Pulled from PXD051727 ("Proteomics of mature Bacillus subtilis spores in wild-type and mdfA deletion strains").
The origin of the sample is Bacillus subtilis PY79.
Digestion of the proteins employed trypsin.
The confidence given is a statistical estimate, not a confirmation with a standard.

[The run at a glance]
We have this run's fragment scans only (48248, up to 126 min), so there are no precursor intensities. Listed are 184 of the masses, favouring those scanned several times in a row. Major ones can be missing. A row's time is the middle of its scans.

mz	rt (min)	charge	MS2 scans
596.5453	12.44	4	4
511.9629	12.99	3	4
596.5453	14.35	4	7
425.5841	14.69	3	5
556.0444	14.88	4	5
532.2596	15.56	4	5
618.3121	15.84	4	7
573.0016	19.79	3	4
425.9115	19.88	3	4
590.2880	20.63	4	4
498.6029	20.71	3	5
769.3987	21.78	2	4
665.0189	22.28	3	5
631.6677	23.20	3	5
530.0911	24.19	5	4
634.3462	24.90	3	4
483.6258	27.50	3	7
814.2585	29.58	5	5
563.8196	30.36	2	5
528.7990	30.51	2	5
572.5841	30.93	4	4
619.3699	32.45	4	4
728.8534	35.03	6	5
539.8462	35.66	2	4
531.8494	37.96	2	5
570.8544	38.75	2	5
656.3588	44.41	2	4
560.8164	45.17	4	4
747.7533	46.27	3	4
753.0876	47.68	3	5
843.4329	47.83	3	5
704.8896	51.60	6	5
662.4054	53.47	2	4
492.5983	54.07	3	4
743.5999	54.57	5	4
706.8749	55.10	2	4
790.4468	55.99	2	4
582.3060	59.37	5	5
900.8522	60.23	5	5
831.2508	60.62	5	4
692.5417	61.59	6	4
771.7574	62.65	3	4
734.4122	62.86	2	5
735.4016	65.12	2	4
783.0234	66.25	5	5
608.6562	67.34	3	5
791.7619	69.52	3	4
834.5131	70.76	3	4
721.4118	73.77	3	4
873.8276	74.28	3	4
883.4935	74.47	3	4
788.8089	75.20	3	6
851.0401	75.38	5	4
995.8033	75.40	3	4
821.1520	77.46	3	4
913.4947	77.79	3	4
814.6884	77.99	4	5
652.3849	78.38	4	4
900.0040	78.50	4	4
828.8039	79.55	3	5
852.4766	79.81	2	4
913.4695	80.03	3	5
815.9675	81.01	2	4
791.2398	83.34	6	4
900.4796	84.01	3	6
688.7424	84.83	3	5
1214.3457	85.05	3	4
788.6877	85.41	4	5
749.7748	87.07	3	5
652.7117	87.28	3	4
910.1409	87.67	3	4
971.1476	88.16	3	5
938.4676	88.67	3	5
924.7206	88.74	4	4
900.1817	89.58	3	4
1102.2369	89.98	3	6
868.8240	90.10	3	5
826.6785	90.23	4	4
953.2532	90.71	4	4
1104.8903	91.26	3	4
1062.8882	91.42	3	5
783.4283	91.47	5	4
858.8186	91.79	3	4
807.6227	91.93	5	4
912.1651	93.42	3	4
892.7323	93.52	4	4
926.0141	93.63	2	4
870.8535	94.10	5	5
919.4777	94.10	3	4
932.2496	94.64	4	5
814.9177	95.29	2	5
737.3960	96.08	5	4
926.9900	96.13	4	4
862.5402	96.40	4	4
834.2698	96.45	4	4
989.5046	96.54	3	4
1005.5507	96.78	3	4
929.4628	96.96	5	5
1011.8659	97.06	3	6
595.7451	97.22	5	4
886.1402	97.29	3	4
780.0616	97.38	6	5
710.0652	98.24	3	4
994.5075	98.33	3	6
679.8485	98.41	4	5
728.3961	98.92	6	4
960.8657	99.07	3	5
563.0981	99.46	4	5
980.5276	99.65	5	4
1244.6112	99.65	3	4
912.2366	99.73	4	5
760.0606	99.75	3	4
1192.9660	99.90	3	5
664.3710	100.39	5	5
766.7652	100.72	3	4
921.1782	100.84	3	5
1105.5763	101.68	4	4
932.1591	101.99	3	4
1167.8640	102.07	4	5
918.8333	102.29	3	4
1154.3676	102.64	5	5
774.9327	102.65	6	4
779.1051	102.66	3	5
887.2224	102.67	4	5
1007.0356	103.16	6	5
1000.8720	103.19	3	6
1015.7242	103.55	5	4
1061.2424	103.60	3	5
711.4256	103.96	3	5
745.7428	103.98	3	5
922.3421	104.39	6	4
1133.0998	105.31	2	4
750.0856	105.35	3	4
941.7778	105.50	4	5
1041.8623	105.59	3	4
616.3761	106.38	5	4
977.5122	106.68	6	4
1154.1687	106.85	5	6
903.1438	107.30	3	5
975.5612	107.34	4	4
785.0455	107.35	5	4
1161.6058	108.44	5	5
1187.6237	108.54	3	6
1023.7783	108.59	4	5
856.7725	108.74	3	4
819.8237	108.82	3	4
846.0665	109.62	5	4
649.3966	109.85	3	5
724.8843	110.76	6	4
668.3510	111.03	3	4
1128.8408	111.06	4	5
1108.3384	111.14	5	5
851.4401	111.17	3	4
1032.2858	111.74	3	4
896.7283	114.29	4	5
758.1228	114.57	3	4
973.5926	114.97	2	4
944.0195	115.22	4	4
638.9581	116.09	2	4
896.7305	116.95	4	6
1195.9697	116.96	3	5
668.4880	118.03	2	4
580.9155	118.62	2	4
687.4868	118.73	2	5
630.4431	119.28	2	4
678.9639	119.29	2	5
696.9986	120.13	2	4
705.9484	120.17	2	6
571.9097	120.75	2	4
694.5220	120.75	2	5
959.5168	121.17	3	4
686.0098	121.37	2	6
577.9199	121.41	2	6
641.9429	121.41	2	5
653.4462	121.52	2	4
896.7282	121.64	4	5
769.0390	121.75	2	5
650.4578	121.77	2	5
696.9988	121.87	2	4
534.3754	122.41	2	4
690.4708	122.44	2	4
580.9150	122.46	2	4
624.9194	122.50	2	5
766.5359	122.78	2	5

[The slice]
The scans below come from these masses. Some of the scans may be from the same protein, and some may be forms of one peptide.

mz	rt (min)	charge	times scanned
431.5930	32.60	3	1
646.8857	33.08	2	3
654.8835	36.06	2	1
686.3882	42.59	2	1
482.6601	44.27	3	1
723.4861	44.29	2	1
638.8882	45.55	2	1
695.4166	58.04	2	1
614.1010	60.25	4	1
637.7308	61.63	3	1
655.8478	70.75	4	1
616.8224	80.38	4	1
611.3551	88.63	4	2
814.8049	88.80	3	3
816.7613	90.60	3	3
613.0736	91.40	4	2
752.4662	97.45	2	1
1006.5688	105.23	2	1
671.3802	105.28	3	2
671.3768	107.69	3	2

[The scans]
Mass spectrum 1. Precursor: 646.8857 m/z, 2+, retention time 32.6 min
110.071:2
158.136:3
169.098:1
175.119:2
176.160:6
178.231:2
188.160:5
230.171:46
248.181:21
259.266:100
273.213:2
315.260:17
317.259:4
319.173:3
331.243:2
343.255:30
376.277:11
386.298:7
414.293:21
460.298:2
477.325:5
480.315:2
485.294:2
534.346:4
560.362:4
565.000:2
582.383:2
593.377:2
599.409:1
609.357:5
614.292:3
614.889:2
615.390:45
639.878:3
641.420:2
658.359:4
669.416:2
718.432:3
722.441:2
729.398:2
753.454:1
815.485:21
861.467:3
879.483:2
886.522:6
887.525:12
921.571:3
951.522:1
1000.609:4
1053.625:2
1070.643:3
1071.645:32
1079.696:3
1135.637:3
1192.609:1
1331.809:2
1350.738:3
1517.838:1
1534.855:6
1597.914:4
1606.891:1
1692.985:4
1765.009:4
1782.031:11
Putative peptide: (tmt)-LAPASM(ox)TK(tmt) [0.99]
Source protein: D-alanyl-D-alanine carboxypeptidase DacF (dacF, P38422)
Fragment assignments:
230.171,tag ion
315.260,a1
343.255,b1
376.277,y1
386.298,a2
414.293,b2
460.298,y2-17
477.325,y2
560.362,y3-64
582.383,b4
614.889,p-64^2
641.420,a5
669.416,b5
718.432,y5-64
815.485,y6-64
861.467,y6-18
879.483,y6
886.522,y7-64

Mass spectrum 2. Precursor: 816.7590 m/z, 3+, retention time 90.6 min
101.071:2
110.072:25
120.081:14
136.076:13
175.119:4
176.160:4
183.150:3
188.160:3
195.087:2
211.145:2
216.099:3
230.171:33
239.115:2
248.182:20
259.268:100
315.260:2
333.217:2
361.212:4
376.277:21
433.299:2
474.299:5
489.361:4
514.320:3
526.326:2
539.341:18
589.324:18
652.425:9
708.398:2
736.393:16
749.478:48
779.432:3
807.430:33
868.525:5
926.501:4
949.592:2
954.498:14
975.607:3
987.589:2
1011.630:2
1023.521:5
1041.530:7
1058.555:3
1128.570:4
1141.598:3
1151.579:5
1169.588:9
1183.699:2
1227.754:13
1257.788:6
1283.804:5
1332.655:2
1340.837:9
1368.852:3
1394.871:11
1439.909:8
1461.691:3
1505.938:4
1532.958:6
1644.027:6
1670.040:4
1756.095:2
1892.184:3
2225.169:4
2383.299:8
Putative peptide: (tmt)-MLDFAFSQYETHPLYK(tmt) [0.99]
Source protein: D-alanyl-D-alanine carboxypeptidase DacF (dacF, P38422)
Fragment assignments:
101.071,imm(Q)
110.072,imm(H)
120.081,imm(F)
136.076,imm(Y)
183.150,int. PL-28
211.145,int. PL
216.099,int. SQ
230.171,tag ion
239.115,int. TH
333.217,a1
361.212,b1
376.277,y1
474.299,b2
539.341,y2
589.324,b3
652.425,y3
708.398,a4
736.393,b4
749.478,y4
779.432,a5
807.430,b5
926.501,a6
954.498,b6
987.589,y6
1023.521,b7-18
1041.530,b7
1141.598,a8
1151.579,b8-18
1169.588,b8
1332.655,b9
1461.691,b10

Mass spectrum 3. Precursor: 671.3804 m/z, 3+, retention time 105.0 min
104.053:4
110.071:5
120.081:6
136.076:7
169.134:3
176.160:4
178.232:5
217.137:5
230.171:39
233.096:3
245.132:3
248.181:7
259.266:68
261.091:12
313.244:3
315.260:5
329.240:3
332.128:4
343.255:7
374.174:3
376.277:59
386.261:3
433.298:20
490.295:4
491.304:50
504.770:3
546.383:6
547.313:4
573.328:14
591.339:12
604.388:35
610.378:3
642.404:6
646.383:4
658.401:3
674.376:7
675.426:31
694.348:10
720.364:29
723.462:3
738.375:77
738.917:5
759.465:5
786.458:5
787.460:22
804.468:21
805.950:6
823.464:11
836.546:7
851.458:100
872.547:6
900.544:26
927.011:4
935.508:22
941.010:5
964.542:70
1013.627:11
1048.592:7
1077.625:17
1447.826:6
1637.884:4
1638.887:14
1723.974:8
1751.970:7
Putative peptide: (tmt)-IM(ox)TM(ox)LLIMEALDK(tmt) [0.99]
Source protein: D-alanyl-D-alanine carboxypeptidase DacF (dacF, P38422)
Fragment assignments:
104.053,imm(M)
217.137,int. IM-28
230.171,tag ion
233.096,int. ME-28
245.132,int. IM
261.091,int. ME
315.260,a1
332.128,int. MEA
343.255,b1
374.174,int. IME
376.277,y1
490.295,b2
491.304,y2
573.328,b3-18
591.339,b3
604.388,y3
658.401,y4-17
674.376,b4-64
675.426,y4
720.364,b4-18
738.375,b4
786.458,y5-18
787.460,b5-64
804.468,y5
823.464,a5
851.458,b5
900.544,b6-64
935.508,y6
964.542,b6
1013.627,b7-64
1048.592,y7
1077.625,b7

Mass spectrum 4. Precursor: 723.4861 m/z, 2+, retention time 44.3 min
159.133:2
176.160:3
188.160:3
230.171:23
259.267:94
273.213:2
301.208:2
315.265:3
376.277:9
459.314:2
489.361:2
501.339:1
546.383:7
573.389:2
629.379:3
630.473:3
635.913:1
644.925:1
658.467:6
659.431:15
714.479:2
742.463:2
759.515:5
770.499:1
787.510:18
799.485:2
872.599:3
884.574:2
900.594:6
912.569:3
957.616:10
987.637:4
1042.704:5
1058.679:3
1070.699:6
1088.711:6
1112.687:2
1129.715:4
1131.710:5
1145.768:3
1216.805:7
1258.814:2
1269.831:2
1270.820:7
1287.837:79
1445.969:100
Putative peptide: (tmt)-AK(tmt)ELGLK(tmt) [0.99]
Source protein: D-alanyl-D-alanine carboxypeptidase DacF (dacF, P38422) (or a close relative)
Fragment assignments:
230.171,tag ion
273.213,a1
301.208,b1
376.277,y1
489.361,y2
546.383,y3
573.389,y6^2
630.473,a2
658.467,b2
714.479,p-18^2
759.515,a3
770.499,y5-18
787.510,b3
872.599,a4
900.594,b4
957.616,b5
1042.704,a6
1070.699,b6
1145.768,y6
1445.969,p

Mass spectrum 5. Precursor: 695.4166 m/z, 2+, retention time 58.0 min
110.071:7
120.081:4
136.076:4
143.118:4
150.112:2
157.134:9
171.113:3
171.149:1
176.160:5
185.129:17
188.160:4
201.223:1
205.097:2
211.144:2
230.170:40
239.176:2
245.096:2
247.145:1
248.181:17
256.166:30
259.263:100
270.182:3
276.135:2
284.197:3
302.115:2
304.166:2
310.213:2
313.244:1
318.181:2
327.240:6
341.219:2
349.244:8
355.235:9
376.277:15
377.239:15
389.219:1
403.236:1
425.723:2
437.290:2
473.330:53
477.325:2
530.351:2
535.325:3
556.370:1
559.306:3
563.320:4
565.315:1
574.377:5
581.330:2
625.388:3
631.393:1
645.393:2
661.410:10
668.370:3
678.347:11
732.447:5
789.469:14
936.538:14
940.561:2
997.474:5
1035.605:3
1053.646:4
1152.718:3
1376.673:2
Putative peptide: AIAVVFGASTPK(tmt) [0.99]
Source protein: D-alanyl-D-alanine carboxypeptidase DacF (dacF, P38422)
Fragment assignments:
120.081,imm(F)
157.134,a2
185.129,b2
230.170,tag ion
256.166,b3
270.182,int. AVV
276.135,int. FGA
284.197,int. IAV
304.166,int. VFG
327.240,a4
355.235,b4
376.277,y1
403.236,int. VVFG
473.330,y2
556.370,y3-18
574.377,y3
661.410,y4
732.447,y5
789.469,y6
936.538,y7
1035.605,y8

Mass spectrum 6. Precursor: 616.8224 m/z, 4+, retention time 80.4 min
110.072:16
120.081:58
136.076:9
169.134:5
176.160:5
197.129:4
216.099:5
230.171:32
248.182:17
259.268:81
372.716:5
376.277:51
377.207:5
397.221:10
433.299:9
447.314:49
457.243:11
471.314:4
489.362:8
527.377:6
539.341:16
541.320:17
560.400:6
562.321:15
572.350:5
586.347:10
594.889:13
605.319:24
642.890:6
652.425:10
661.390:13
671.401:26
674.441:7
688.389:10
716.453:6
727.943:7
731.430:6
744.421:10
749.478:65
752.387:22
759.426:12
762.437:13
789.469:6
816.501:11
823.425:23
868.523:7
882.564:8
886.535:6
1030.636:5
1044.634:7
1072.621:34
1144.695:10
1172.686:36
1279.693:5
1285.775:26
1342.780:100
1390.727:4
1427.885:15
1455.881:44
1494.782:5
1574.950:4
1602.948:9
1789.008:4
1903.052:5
Against scan 2, the neutral mass is about 16.01 Da heavier. The peaks in common include scan 2's y1, y2, y3 and y4. Moved by the same mass: that scan's b3 to 605.319, b4 to 752.387, b5 to 823.425.
Putative peptide: (tmt)-M(ox)LDFAFSQYETHPLYK(tmt) [0.99]
Source protein: D-alanyl-D-alanine carboxypeptidase DacF (dacF, P38422)
Fragment assignments:
110.072,imm(H)
120.081,imm(F)
136.076,imm(Y)
230.171,tag ion
376.277,y1
377.207,b1
539.341,y2
541.320,b3-64
605.319,b3
652.425,y3
688.389,b4-64
749.478,y4
752.387,b4
759.426,b5-64
823.425,b5
886.535,y5
1279.693,y8
1390.727,y9-17
1494.782,y10

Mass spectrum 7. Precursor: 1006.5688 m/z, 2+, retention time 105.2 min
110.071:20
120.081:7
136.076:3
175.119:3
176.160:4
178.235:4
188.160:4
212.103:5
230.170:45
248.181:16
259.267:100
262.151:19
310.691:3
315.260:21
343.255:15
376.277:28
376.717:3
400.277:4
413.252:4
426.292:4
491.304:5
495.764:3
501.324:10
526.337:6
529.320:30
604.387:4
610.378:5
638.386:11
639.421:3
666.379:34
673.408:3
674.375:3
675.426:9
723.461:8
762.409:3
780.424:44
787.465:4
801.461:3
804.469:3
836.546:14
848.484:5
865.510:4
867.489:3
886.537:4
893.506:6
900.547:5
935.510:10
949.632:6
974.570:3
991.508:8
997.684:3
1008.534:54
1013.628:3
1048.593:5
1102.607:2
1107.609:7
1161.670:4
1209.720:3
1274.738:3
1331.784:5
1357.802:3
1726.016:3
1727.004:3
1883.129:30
The same neutral mass as scan 3, at another charge and at about the same time. Recurring here: scan 3's b1, y1, y2, y3, y4, y5, y6 and y7.
Putative peptide: (tmt)-IM(ox)TM(ox)LLIMEALDK(tmt) [0.99]
Source protein: D-alanyl-D-alanine carboxypeptidase DacF (dacF, P38422)
Fragment assignments:
230.170,tag ion
315.260,a1
343.255,b1
376.277,y1
426.292,b2-64
491.304,y2
604.387,y3
674.375,b4-64
675.426,y4
787.465,b5-64
804.469,y5
900.547,b6-64
935.510,y6
974.570,p-64^2
1013.628,b7-64
1048.593,y7
1161.670,y8
1357.802,y10-64

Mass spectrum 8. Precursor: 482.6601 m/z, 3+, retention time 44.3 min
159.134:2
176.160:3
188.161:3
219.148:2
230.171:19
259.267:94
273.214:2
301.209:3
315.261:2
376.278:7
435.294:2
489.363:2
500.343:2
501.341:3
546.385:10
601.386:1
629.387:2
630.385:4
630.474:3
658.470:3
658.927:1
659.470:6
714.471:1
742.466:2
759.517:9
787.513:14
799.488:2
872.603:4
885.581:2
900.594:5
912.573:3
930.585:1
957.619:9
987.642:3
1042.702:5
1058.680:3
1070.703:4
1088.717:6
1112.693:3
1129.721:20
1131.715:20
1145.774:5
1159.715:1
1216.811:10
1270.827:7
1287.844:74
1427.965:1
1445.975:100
Same neutral mass as scan 4, at another charge and at about the same time. Shared peaks include scan 4's b3, b4, b5, b6, y1, y2, y3 and y6.
Putative peptide: (tmt)-AK(tmt)ELGLK(tmt) [0.99]
Source protein: D-alanyl-D-alanine carboxypeptidase DacF (dacF, P38422) (or a close relative)
Fragment assignments:
230.171,tag ion
273.214,a1
301.209,b1
376.278,y1
489.363,y2
546.385,y3
630.474,a2
658.470,b2
659.470,y4
759.517,a3
787.513,b3
872.603,a4
900.594,b4
957.619,b5
1042.702,a6
1070.703,b6
1145.774,y6
1445.975,p

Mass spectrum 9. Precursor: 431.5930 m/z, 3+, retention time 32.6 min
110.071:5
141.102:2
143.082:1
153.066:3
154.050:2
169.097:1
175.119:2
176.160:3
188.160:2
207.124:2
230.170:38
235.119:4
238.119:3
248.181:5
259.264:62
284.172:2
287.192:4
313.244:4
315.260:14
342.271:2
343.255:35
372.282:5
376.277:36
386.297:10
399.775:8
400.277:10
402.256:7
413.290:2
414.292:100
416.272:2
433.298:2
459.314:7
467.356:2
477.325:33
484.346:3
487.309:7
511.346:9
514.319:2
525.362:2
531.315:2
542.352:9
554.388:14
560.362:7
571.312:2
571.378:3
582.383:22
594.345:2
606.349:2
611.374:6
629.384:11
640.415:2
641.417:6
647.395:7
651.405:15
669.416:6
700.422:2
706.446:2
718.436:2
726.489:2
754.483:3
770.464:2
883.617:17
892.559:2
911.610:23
Same neutral mass as scan 1, at another charge and at about the same time. Recurring here: that scan's b1, b2, b4, b5, y1 and y2.
Putative peptide: (tmt)-LAPASM(ox)TK(tmt) [0.99]
Source protein: D-alanyl-D-alanine carboxypeptidase DacF (dacF, P38422)
Fragment assignments:
141.102,int. AP-28
169.097,int. AP
230.170,tag ion
315.260,a1
343.255,b1
376.277,y1
386.297,a2
414.292,b2
459.314,y2-18
477.325,y2
511.346,b3
554.388,a4
560.362,y3-64
582.383,b4
606.349,y3-18
641.417,a5
647.395,y4-64
651.405,b5-18
669.416,b5
718.436,y5-64

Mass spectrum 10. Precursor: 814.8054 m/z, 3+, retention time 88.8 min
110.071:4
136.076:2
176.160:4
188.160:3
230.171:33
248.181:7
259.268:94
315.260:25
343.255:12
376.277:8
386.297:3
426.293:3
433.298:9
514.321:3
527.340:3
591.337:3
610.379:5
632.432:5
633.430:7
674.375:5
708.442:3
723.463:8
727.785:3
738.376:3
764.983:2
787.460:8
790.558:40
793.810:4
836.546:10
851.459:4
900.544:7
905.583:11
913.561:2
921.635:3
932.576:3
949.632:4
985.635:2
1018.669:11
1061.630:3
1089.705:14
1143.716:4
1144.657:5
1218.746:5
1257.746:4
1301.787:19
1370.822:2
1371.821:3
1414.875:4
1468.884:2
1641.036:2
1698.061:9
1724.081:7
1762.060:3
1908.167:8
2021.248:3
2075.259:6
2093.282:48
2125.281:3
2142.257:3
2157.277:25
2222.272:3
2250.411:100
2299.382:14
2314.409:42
Relative to scan 3, the neutral mass is about 430.28 Da heavier. Recurring here: that scan's b1, b4, b5 and y1.
Putative peptide: (tmt)-IMTM(diox)LLIM(ox)EALDK(tmt)GK(tmt) [0.55]; else (tmt)-IM(diox)TMLLIM(ox)EALDK(tmt)GK(tmt) [0.35]
The site of the modification is ambiguous.
Source protein: D-alanyl-D-alanine carboxypeptidase DacF (dacF, P38422)
Fragment assignments for the first candidate:
230.171,tag ion
315.260,a1
343.255,b1
376.277,y1
433.298,y2
738.376,b4
790.558,y3
851.459,b5
905.583,y4
1018.669,y5
1089.705,y6
1218.746,y7
1301.787,y8-64
1414.875,y9-64
1641.036,y11-64

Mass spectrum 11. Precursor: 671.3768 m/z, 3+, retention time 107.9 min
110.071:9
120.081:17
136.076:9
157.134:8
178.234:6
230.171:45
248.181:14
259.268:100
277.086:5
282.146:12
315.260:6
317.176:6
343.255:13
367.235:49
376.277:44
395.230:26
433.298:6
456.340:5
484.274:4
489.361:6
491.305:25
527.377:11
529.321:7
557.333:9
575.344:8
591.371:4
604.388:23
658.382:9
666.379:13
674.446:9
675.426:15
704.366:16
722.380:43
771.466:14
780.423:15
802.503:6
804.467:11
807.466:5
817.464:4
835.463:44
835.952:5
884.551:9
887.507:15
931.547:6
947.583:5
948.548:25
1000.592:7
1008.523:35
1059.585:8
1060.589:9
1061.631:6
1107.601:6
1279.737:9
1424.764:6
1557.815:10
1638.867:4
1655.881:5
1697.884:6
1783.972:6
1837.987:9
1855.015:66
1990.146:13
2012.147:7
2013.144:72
The same precursor as scan 3, but 3 min later. A modification may sit on another residue here, which would move the fragments between the two sites. Recurring here: scan 3's b1, y1, y2, y3, y4 and y5.
Putative peptide: (tmt)-IMTM(ox)LLIM(ox)EALDK(tmt) [0.98]
Source protein: D-alanyl-D-alanine carboxypeptidase DacF (dacF, P38422)
Fragment assignments:
230.171,tag ion
315.260,a1
343.255,b1
376.277,y1
491.305,y2
557.333,b3-18
575.344,b3
604.388,y3
658.382,b4-64
675.426,y4
704.366,b4-18
722.380,b4
771.466,b5-64
804.467,y5
807.466,a5
835.463,b5
884.551,b6-64
887.507,y6-64
948.548,b6
1000.592,y7-64
1061.631,b7

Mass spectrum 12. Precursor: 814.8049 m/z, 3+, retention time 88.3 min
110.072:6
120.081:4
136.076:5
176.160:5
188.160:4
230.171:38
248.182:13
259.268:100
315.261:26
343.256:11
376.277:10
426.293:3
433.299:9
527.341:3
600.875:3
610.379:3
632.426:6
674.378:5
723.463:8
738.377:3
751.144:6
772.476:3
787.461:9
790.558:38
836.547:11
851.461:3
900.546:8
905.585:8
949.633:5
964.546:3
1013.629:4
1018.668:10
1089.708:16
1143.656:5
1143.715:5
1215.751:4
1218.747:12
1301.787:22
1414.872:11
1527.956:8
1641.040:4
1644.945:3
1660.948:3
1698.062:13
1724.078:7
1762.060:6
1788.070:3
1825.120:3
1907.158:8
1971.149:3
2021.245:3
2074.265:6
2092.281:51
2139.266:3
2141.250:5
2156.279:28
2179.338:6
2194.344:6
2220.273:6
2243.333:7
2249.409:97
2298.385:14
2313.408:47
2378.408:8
Putative peptide: (tmt)-IMTM(diox)LLIM(ox)EALDK(tmt)GK(tmt) [0.50]; else (tmt)-IM(diox)TMLLIM(ox)EALDK(tmt)GK(tmt) [0.40]
The site of the modification is ambiguous.
Source protein: D-alanyl-D-alanine carboxypeptidase DacF (dacF, P38422)
Fragment assignments for the first candidate:
230.171,tag ion
315.261,a1
343.256,b1
376.277,y1
433.299,y2
600.875,y7-18^2
738.377,b4
790.558,y3
851.461,b5
905.585,y4
964.546,b6
1018.668,y5
1089.708,y6
1218.747,y7
1301.787,y8-64
1414.872,y9-64
1527.956,y10-64
1641.040,y11-64

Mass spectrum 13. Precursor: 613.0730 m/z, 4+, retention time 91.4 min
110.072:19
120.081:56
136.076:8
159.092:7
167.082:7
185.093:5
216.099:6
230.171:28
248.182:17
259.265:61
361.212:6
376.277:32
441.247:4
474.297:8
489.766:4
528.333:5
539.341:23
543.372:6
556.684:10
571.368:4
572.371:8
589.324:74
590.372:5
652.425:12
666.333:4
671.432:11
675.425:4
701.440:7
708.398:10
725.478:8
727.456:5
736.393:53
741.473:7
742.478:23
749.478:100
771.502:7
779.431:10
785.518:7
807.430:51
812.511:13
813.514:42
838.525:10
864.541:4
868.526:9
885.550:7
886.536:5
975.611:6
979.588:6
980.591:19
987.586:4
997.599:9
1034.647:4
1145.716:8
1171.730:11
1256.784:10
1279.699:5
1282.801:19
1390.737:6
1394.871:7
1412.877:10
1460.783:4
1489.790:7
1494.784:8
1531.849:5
Putative peptide: (tmt)-MLDFAFSQYETHPLYK(tmt) with an M+1 precursor [0.99]
Source protein: D-alanyl-D-alanine carboxypeptidase DacF (dacF, P38422)
Fragment assignments:
110.072,imm(H)
120.081,imm(F)
136.076,imm(Y)
216.099,int. SQ
230.171,tag ion
361.212,b1
376.277,y1
474.297,b2
539.341,y2
589.324,b3
652.425,y3
708.398,a4
736.393,b4
749.478,y4
779.431,a5
807.430,b5
886.536,y5
987.586,y6
1279.699,y8
1390.737,y9-17
1494.784,y10

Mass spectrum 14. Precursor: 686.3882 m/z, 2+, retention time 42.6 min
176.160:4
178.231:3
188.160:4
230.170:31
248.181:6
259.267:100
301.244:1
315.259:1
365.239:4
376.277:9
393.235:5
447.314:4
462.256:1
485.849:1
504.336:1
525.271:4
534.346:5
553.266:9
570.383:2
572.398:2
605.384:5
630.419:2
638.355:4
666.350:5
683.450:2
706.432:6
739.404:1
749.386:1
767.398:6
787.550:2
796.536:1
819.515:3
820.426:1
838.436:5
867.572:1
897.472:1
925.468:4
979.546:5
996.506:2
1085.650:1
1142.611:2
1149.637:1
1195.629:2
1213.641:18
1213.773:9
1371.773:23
Putative peptide: (tmt)-YC(cam)LTASAK(tmt) [0.99]
Source protein: D-alanyl-D-alanine carboxypeptidase DacF (dacF, P38422)
Fragment assignments:
230.170,tag ion
365.239,a1
376.277,y1
393.235,b1
447.314,y2
525.271,a2
534.346,y3
553.266,b2
605.384,y4
638.355,a3
666.350,b3
706.432,y5
739.404,a4
749.386,b4-18
767.398,b4
819.515,y6
820.426,b5-18
838.436,b5
897.472,a6
925.468,b6
979.546,y7
996.506,b7
1371.773,p

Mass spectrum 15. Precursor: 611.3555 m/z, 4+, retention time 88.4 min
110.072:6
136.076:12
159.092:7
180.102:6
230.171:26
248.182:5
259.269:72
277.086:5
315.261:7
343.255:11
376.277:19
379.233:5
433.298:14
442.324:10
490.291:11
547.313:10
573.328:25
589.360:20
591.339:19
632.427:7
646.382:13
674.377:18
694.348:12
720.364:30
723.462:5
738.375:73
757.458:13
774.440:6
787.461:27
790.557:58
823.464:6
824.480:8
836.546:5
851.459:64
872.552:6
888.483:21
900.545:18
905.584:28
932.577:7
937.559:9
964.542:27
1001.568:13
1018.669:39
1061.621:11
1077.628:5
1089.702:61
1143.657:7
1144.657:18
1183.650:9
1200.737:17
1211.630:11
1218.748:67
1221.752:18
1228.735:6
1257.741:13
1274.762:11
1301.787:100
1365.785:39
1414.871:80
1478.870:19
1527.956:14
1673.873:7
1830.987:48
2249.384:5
Against scan 7, this peptide measures about 430.27 Da heavier. Recurring here: that scan's b1 and y1. Shifted by that mass: that scan's y6 to 1365.785 (y8 here), y7 to 1478.870 (y9 here).
Putative peptide: (tmt)-IM(diox)TMLLIM(ox)EALDK(tmt)GK(tmt) [0.70]; else (tmt)-IMTM(diox)LLIM(ox)EALDK(tmt)GK(tmt) [0.20]
The site of the modification is ambiguous.
Source protein: D-alanyl-D-alanine carboxypeptidase DacF (dacF, P38422)
Fragment assignments for the first candidate:
230.171,tag ion
277.086,int. M(ox)E
315.261,a1
343.255,b1
376.277,y1
433.298,y2
646.382,y13^3
720.364,b4-18
738.375,b4
790.557,y3
823.464,a5
851.459,b5
905.584,y4
964.542,b6
1018.669,y5
1077.628,b7
1089.702,y6
1200.737,y7-18
1218.748,y7
1301.787,y8-64
1365.785,y8
1414.871,y9-64
1478.870,y9
1527.956,y10-64

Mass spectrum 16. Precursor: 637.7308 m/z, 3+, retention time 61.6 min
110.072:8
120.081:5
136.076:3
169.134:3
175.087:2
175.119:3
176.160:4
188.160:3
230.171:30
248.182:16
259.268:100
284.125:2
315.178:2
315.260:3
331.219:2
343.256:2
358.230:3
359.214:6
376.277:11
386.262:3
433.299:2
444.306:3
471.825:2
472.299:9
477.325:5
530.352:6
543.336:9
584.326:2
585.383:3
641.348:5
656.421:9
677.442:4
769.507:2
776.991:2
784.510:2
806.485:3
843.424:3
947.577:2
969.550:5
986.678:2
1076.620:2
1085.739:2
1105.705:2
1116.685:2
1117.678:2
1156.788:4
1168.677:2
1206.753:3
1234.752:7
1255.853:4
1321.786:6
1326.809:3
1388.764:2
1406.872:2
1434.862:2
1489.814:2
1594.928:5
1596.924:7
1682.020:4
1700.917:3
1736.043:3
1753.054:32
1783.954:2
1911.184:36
Putative peptide: (tmt)-ELLK(tmt)YESITK(tmt) [0.99]
Source protein: D-alanyl-D-alanine carboxypeptidase DacF (dacF, P38422)
Fragment assignments:
136.076,imm(Y)
230.171,tag ion
331.219,a1
359.214,b1
376.277,y1
444.306,a2
471.825,b4^2
472.299,b2
477.325,y2
585.383,b3
677.442,y4
776.991,y9^2
806.485,y5
969.550,y6
1105.705,b5
1206.753,a6
1234.752,b6
1321.786,b7
1326.809,y7
1406.872,a8
1434.862,b8
1911.184,p

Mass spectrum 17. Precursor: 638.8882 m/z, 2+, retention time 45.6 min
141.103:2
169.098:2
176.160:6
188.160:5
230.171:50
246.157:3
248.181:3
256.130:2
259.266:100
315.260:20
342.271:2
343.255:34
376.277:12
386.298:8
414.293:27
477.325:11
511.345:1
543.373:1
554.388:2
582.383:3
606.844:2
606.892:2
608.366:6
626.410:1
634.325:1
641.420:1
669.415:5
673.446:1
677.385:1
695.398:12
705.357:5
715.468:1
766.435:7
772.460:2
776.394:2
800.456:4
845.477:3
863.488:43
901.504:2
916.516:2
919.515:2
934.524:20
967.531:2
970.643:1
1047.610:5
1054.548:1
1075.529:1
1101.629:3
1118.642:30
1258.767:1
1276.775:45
Compared with scan 1, the neutral mass is about 16.00 Da lighter. Recurring here: scan 1's b1, b2, b4, b5, y1 and y2. Moved by the same mass: that scan's y6 to 863.488.
Putative peptide: (tmt)-LAPASMTK(tmt) [0.99]
Source protein: D-alanyl-D-alanine carboxypeptidase DacF (dacF, P38422)
Fragment assignments:
141.103,int. AP-28
169.098,int. AP
230.171,tag ion
256.130,int. PAS
315.260,a1
343.255,b1
376.277,y1
386.298,a2
414.293,b2
477.325,y2
511.345,b3
554.388,a4
582.383,b4
608.366,y3
641.420,a5
669.415,b5
677.385,y4-18
695.398,y4
766.435,y5
772.460,a6
800.456,b6
845.477,y6-18
863.488,y6
901.504,b7
916.516,y7-18
934.524,y7
1276.775,p

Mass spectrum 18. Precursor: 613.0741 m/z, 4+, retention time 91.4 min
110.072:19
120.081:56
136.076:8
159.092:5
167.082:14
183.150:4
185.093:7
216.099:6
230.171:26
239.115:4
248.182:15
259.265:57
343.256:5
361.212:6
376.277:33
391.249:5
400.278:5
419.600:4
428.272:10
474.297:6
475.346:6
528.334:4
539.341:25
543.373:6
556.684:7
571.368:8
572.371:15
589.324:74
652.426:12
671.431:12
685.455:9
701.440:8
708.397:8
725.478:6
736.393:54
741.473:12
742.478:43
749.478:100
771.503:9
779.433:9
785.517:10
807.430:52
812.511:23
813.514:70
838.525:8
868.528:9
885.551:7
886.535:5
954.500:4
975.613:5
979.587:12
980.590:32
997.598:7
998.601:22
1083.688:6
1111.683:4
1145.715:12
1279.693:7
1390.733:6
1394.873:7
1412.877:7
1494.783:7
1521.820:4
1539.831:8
Putative peptide: (tmt)-MLDFAFSQYETHPLYK(tmt) with an M+1 precursor [0.99]
Source protein: D-alanyl-D-alanine carboxypeptidase DacF (dacF, P38422)
Fragment assignments:
110.072,imm(H)
120.081,imm(F)
136.076,imm(Y)
216.099,int. SQ
230.171,tag ion
239.115,int. TH
361.212,b1
376.277,y1
474.297,b2
539.341,y2
589.324,b3
652.426,y3
708.397,a4
736.393,b4
749.478,y4
779.433,a5
807.430,b5
886.535,y5
954.500,b6
1279.693,y8
1390.733,y9-17
1494.783,y10

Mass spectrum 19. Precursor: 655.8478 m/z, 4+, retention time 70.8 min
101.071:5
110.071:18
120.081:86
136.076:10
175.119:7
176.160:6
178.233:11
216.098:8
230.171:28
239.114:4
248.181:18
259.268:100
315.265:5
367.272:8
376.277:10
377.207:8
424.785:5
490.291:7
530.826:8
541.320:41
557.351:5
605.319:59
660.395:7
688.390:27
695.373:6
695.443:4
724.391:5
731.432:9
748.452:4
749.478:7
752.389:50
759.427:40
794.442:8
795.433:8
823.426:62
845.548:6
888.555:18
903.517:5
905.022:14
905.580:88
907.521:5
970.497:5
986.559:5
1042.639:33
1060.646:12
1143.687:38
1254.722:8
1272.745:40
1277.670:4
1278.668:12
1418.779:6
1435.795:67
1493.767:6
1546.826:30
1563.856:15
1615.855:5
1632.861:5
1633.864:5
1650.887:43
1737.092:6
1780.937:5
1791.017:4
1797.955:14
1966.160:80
Against scan 6, this peptide measures about 156.10 Da heavier. The peaks in common include that scan's b1, b3, b4 and b5. Shifted by that mass: scan 6's y2 to 695.443 (y3 here), y4 to 905.580 (y5 here), y5 to 1042.639 (y6 here), y8 to 1435.795 (y9 here), y10 to 1650.887 (y11 here).
Putative peptide: (tmt)-M(ox)LDFAFSQYETHPLYK(tmt)R [0.99]
Source protein: D-alanyl-D-alanine carboxypeptidase DacF (dacF, P38422)
Fragment assignments:
101.071,imm(Q)
110.071,imm(H)
120.081,imm(F)
136.076,imm(Y)
175.119,y1
216.098,int. SQ
230.171,tag ion
239.114,int. TH
377.207,b1
490.291,b2
541.320,b3-64
605.319,b3
688.390,b4-64
695.443,y3
724.391,a4
752.389,b4
759.427,b5-64
795.433,a5
823.426,b5
888.555,y5-17
905.580,y5
970.497,b6
1042.639,y6
1143.687,y7
1254.722,y8-18
1418.779,y9-17
1435.795,y9
1546.826,y10-17
1563.856,y10
1633.864,y11-17
1650.887,y11
1780.937,y12-17
1797.955,y12

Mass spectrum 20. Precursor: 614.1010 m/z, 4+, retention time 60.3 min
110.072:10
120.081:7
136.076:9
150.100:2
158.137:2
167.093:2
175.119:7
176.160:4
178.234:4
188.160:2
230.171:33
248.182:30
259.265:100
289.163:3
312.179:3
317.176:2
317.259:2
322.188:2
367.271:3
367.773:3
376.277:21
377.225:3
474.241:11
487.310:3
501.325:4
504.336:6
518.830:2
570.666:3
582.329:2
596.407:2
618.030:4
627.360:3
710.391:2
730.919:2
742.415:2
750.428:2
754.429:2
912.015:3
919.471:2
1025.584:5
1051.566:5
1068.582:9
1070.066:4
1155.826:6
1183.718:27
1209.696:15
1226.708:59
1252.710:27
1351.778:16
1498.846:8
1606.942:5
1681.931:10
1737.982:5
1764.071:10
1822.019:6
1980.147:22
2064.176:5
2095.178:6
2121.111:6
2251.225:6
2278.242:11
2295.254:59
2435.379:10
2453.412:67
Putative peptide: (tmt)-EN(deam)TDK(tmt)K(tmt)FWLVNTNR [0.35]
Source protein: D-alanyl-D-alanine carboxypeptidase DacF (dacF, P38422), if the peptide is right
Fragment assignments:
120.081,imm(F)
175.119,y1
230.171,tag ion
289.163,y2
474.241,b2
1737.982,b8
1764.071,y10
1980.147,y12
2064.176,b11
2095.178,y13

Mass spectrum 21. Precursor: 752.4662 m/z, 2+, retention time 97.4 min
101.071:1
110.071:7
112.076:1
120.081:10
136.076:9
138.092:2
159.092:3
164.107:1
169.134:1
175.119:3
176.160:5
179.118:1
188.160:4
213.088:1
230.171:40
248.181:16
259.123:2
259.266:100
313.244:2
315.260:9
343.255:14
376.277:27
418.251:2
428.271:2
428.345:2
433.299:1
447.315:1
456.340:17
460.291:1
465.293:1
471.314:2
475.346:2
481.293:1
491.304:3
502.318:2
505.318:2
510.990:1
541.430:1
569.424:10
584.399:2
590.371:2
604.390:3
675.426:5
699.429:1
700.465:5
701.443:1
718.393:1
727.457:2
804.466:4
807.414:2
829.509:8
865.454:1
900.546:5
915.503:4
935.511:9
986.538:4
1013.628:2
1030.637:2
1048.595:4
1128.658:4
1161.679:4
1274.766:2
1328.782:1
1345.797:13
Against scan 11, this peptide measures about 508.19 Da lighter. Shared peaks include scan 11's b1, y1, y2, y3, y4 and y5.
Putative peptide: (tmt)-LLIMEALDK(tmt) [0.99]
Source protein: D-alanyl-D-alanine carboxypeptidase DacF (dacF, P38422)
Fragment assignments:
230.171,tag ion
315.260,a1
343.255,b1
376.277,y1
428.345,a2
456.340,b2
491.304,y2
541.430,a3
569.424,b3
604.390,y3
675.426,y4
700.465,b4
804.466,y5
829.509,b5
900.546,b6
935.511,y6
1013.628,b7
1048.595,y7
1128.658,b8
1161.679,y8

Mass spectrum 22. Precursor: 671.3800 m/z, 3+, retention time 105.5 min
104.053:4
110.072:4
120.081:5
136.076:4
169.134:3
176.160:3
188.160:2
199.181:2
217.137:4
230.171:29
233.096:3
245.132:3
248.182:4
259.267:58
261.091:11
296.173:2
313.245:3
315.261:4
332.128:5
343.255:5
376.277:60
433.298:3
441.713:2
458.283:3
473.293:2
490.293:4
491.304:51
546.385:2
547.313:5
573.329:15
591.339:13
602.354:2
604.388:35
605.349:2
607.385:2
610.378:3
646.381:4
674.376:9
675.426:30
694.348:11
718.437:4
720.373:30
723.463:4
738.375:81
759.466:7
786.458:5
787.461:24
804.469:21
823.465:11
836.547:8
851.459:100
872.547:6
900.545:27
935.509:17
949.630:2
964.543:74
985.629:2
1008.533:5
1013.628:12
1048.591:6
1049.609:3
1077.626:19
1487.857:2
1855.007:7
The same precursor as scan 3. Recurring here: scan 3's b7, y1, y2, y3, y4, y5, y6 and y7.
Putative peptide: (tmt)-IM(ox)TM(ox)LLIMEALDK(tmt) [0.99]
Source protein: D-alanyl-D-alanine carboxypeptidase DacF (dacF, P38422)
Fragment assignments:
104.053,imm(M)
217.137,int. IM-28
230.171,tag ion
233.096,int. ME-28
245.132,int. IM
261.091,int. ME
315.261,a1
332.128,int. MEA
343.255,b1
376.277,y1
473.293,y2-18
490.293,b2
491.304,y2
573.329,b3-18
591.339,b3
604.388,y3
674.376,b4-64
675.426,y4
738.375,b4
786.458,y5-18
787.461,b5-64
804.469,y5
823.465,a5
851.459,b5
900.545,b6-64
935.509,y6
964.543,b6
1013.628,b7-64
1048.591,y7
1077.626,b7

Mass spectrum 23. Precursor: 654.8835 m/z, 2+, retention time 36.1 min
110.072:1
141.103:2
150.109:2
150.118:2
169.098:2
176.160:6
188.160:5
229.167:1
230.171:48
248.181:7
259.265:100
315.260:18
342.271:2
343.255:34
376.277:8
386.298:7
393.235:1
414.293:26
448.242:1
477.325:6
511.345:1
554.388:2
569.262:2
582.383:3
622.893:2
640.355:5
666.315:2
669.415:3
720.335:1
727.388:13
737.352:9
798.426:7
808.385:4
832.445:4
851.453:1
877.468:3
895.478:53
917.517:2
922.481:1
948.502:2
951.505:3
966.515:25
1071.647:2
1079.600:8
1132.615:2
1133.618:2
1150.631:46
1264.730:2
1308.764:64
Compared with scan 17, this peptide measures about 31.99 Da heavier. Recurring here: that scan's b1, b2, b3, b4, b5, y1 and y2. Moved by the same mass: scan 17's b6 to 832.445, y3 to 640.355, y4 to 727.388, y5 to 798.426, y6 to 895.478.
Putative peptide: (tmt)-LAPASM(diox)TK(tmt) [0.90]
Source protein: D-alanyl-D-alanine carboxypeptidase DacF (dacF, P38422)
Fragment assignments:
230.171,tag ion
315.260,a1
343.255,b1
376.277,y1
386.298,a2
414.293,b2
448.242,y6^2
477.325,y2
511.345,b3
554.388,a4
582.383,b4
640.355,y3
669.415,b5
727.388,y4
798.426,y5
832.445,b6
877.468,y6-18
895.478,y6
948.502,y7-18
966.515,y7
1308.764,p

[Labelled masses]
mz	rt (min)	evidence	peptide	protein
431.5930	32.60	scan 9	(tmt)-LAPASM(ox)TK(tmt)	dacF
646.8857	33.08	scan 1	(tmt)-LAPASM(ox)TK(tmt)	dacF
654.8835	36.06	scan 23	(tmt)-LAPASM(diox)TK(tmt)	dacF
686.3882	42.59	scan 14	(tmt)-YC(cam)LTASAK(tmt)	dacF
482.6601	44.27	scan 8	(tmt)-AK(tmt)ELGLK(tmt)	dacF (or a close relative)
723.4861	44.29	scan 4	(tmt)-AK(tmt)ELGLK(tmt)	dacF (or a close relative)
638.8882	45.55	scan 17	(tmt)-LAPASMTK(tmt)	dacF
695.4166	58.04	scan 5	AIAVVFGASTPK(tmt)	dacF
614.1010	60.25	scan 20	(tmt)-EN(deam)TDK(tmt)K(tmt)FWLVNTNR (only a guess)	dacF, if the peptide is right
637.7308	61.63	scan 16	(tmt)-ELLK(tmt)YESITK(tmt)	dacF
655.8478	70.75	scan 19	(tmt)-M(ox)LDFAFSQYETHPLYK(tmt)R	dacF
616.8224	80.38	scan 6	(tmt)-M(ox)LDFAFSQYETHPLYK(tmt)	dacF
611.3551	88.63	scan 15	(tmt)-IM(diox)TMLLIM(ox)EALDK(tmt)GK(tmt) (site uncertain)	dacF
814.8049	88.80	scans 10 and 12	(tmt)-IMTM(diox)LLIM(ox)EALDK(tmt)GK(tmt) (site uncertain)	dacF
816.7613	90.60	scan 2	(tmt)-MLDFAFSQYETHPLYK(tmt)	dacF
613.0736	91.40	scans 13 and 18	(tmt)-MLDFAFSQYETHPLYK(tmt) with an M+1 precursor	dacF
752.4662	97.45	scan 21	(tmt)-LLIMEALDK(tmt)	dacF
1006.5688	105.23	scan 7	(tmt)-IM(ox)TM(ox)LLIMEALDK(tmt)	dacF
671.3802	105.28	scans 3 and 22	(tmt)-IM(ox)TM(ox)LLIMEALDK(tmt)	dacF
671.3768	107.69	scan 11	(tmt)-IMTM(ox)LLIM(ox)EALDK(tmt)	dacF

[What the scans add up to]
- Scans 1, 2, 3, 4, 5, 6, 7, 8, 9, 10, 11, 12, 13, 14, 15, 16, 17, 18, 19, 21, 22 and 23: 10 peptides of D-alanyl-D-alanine carboxypeptidase DacF (dacF, P38422). These scans cover residues 60-82, 151-157, 185-194, 239-246, 252-263 and 272-288 of its 389 residues. 1 of the peptides could also come from a close relative. Scan 20 may belong here too.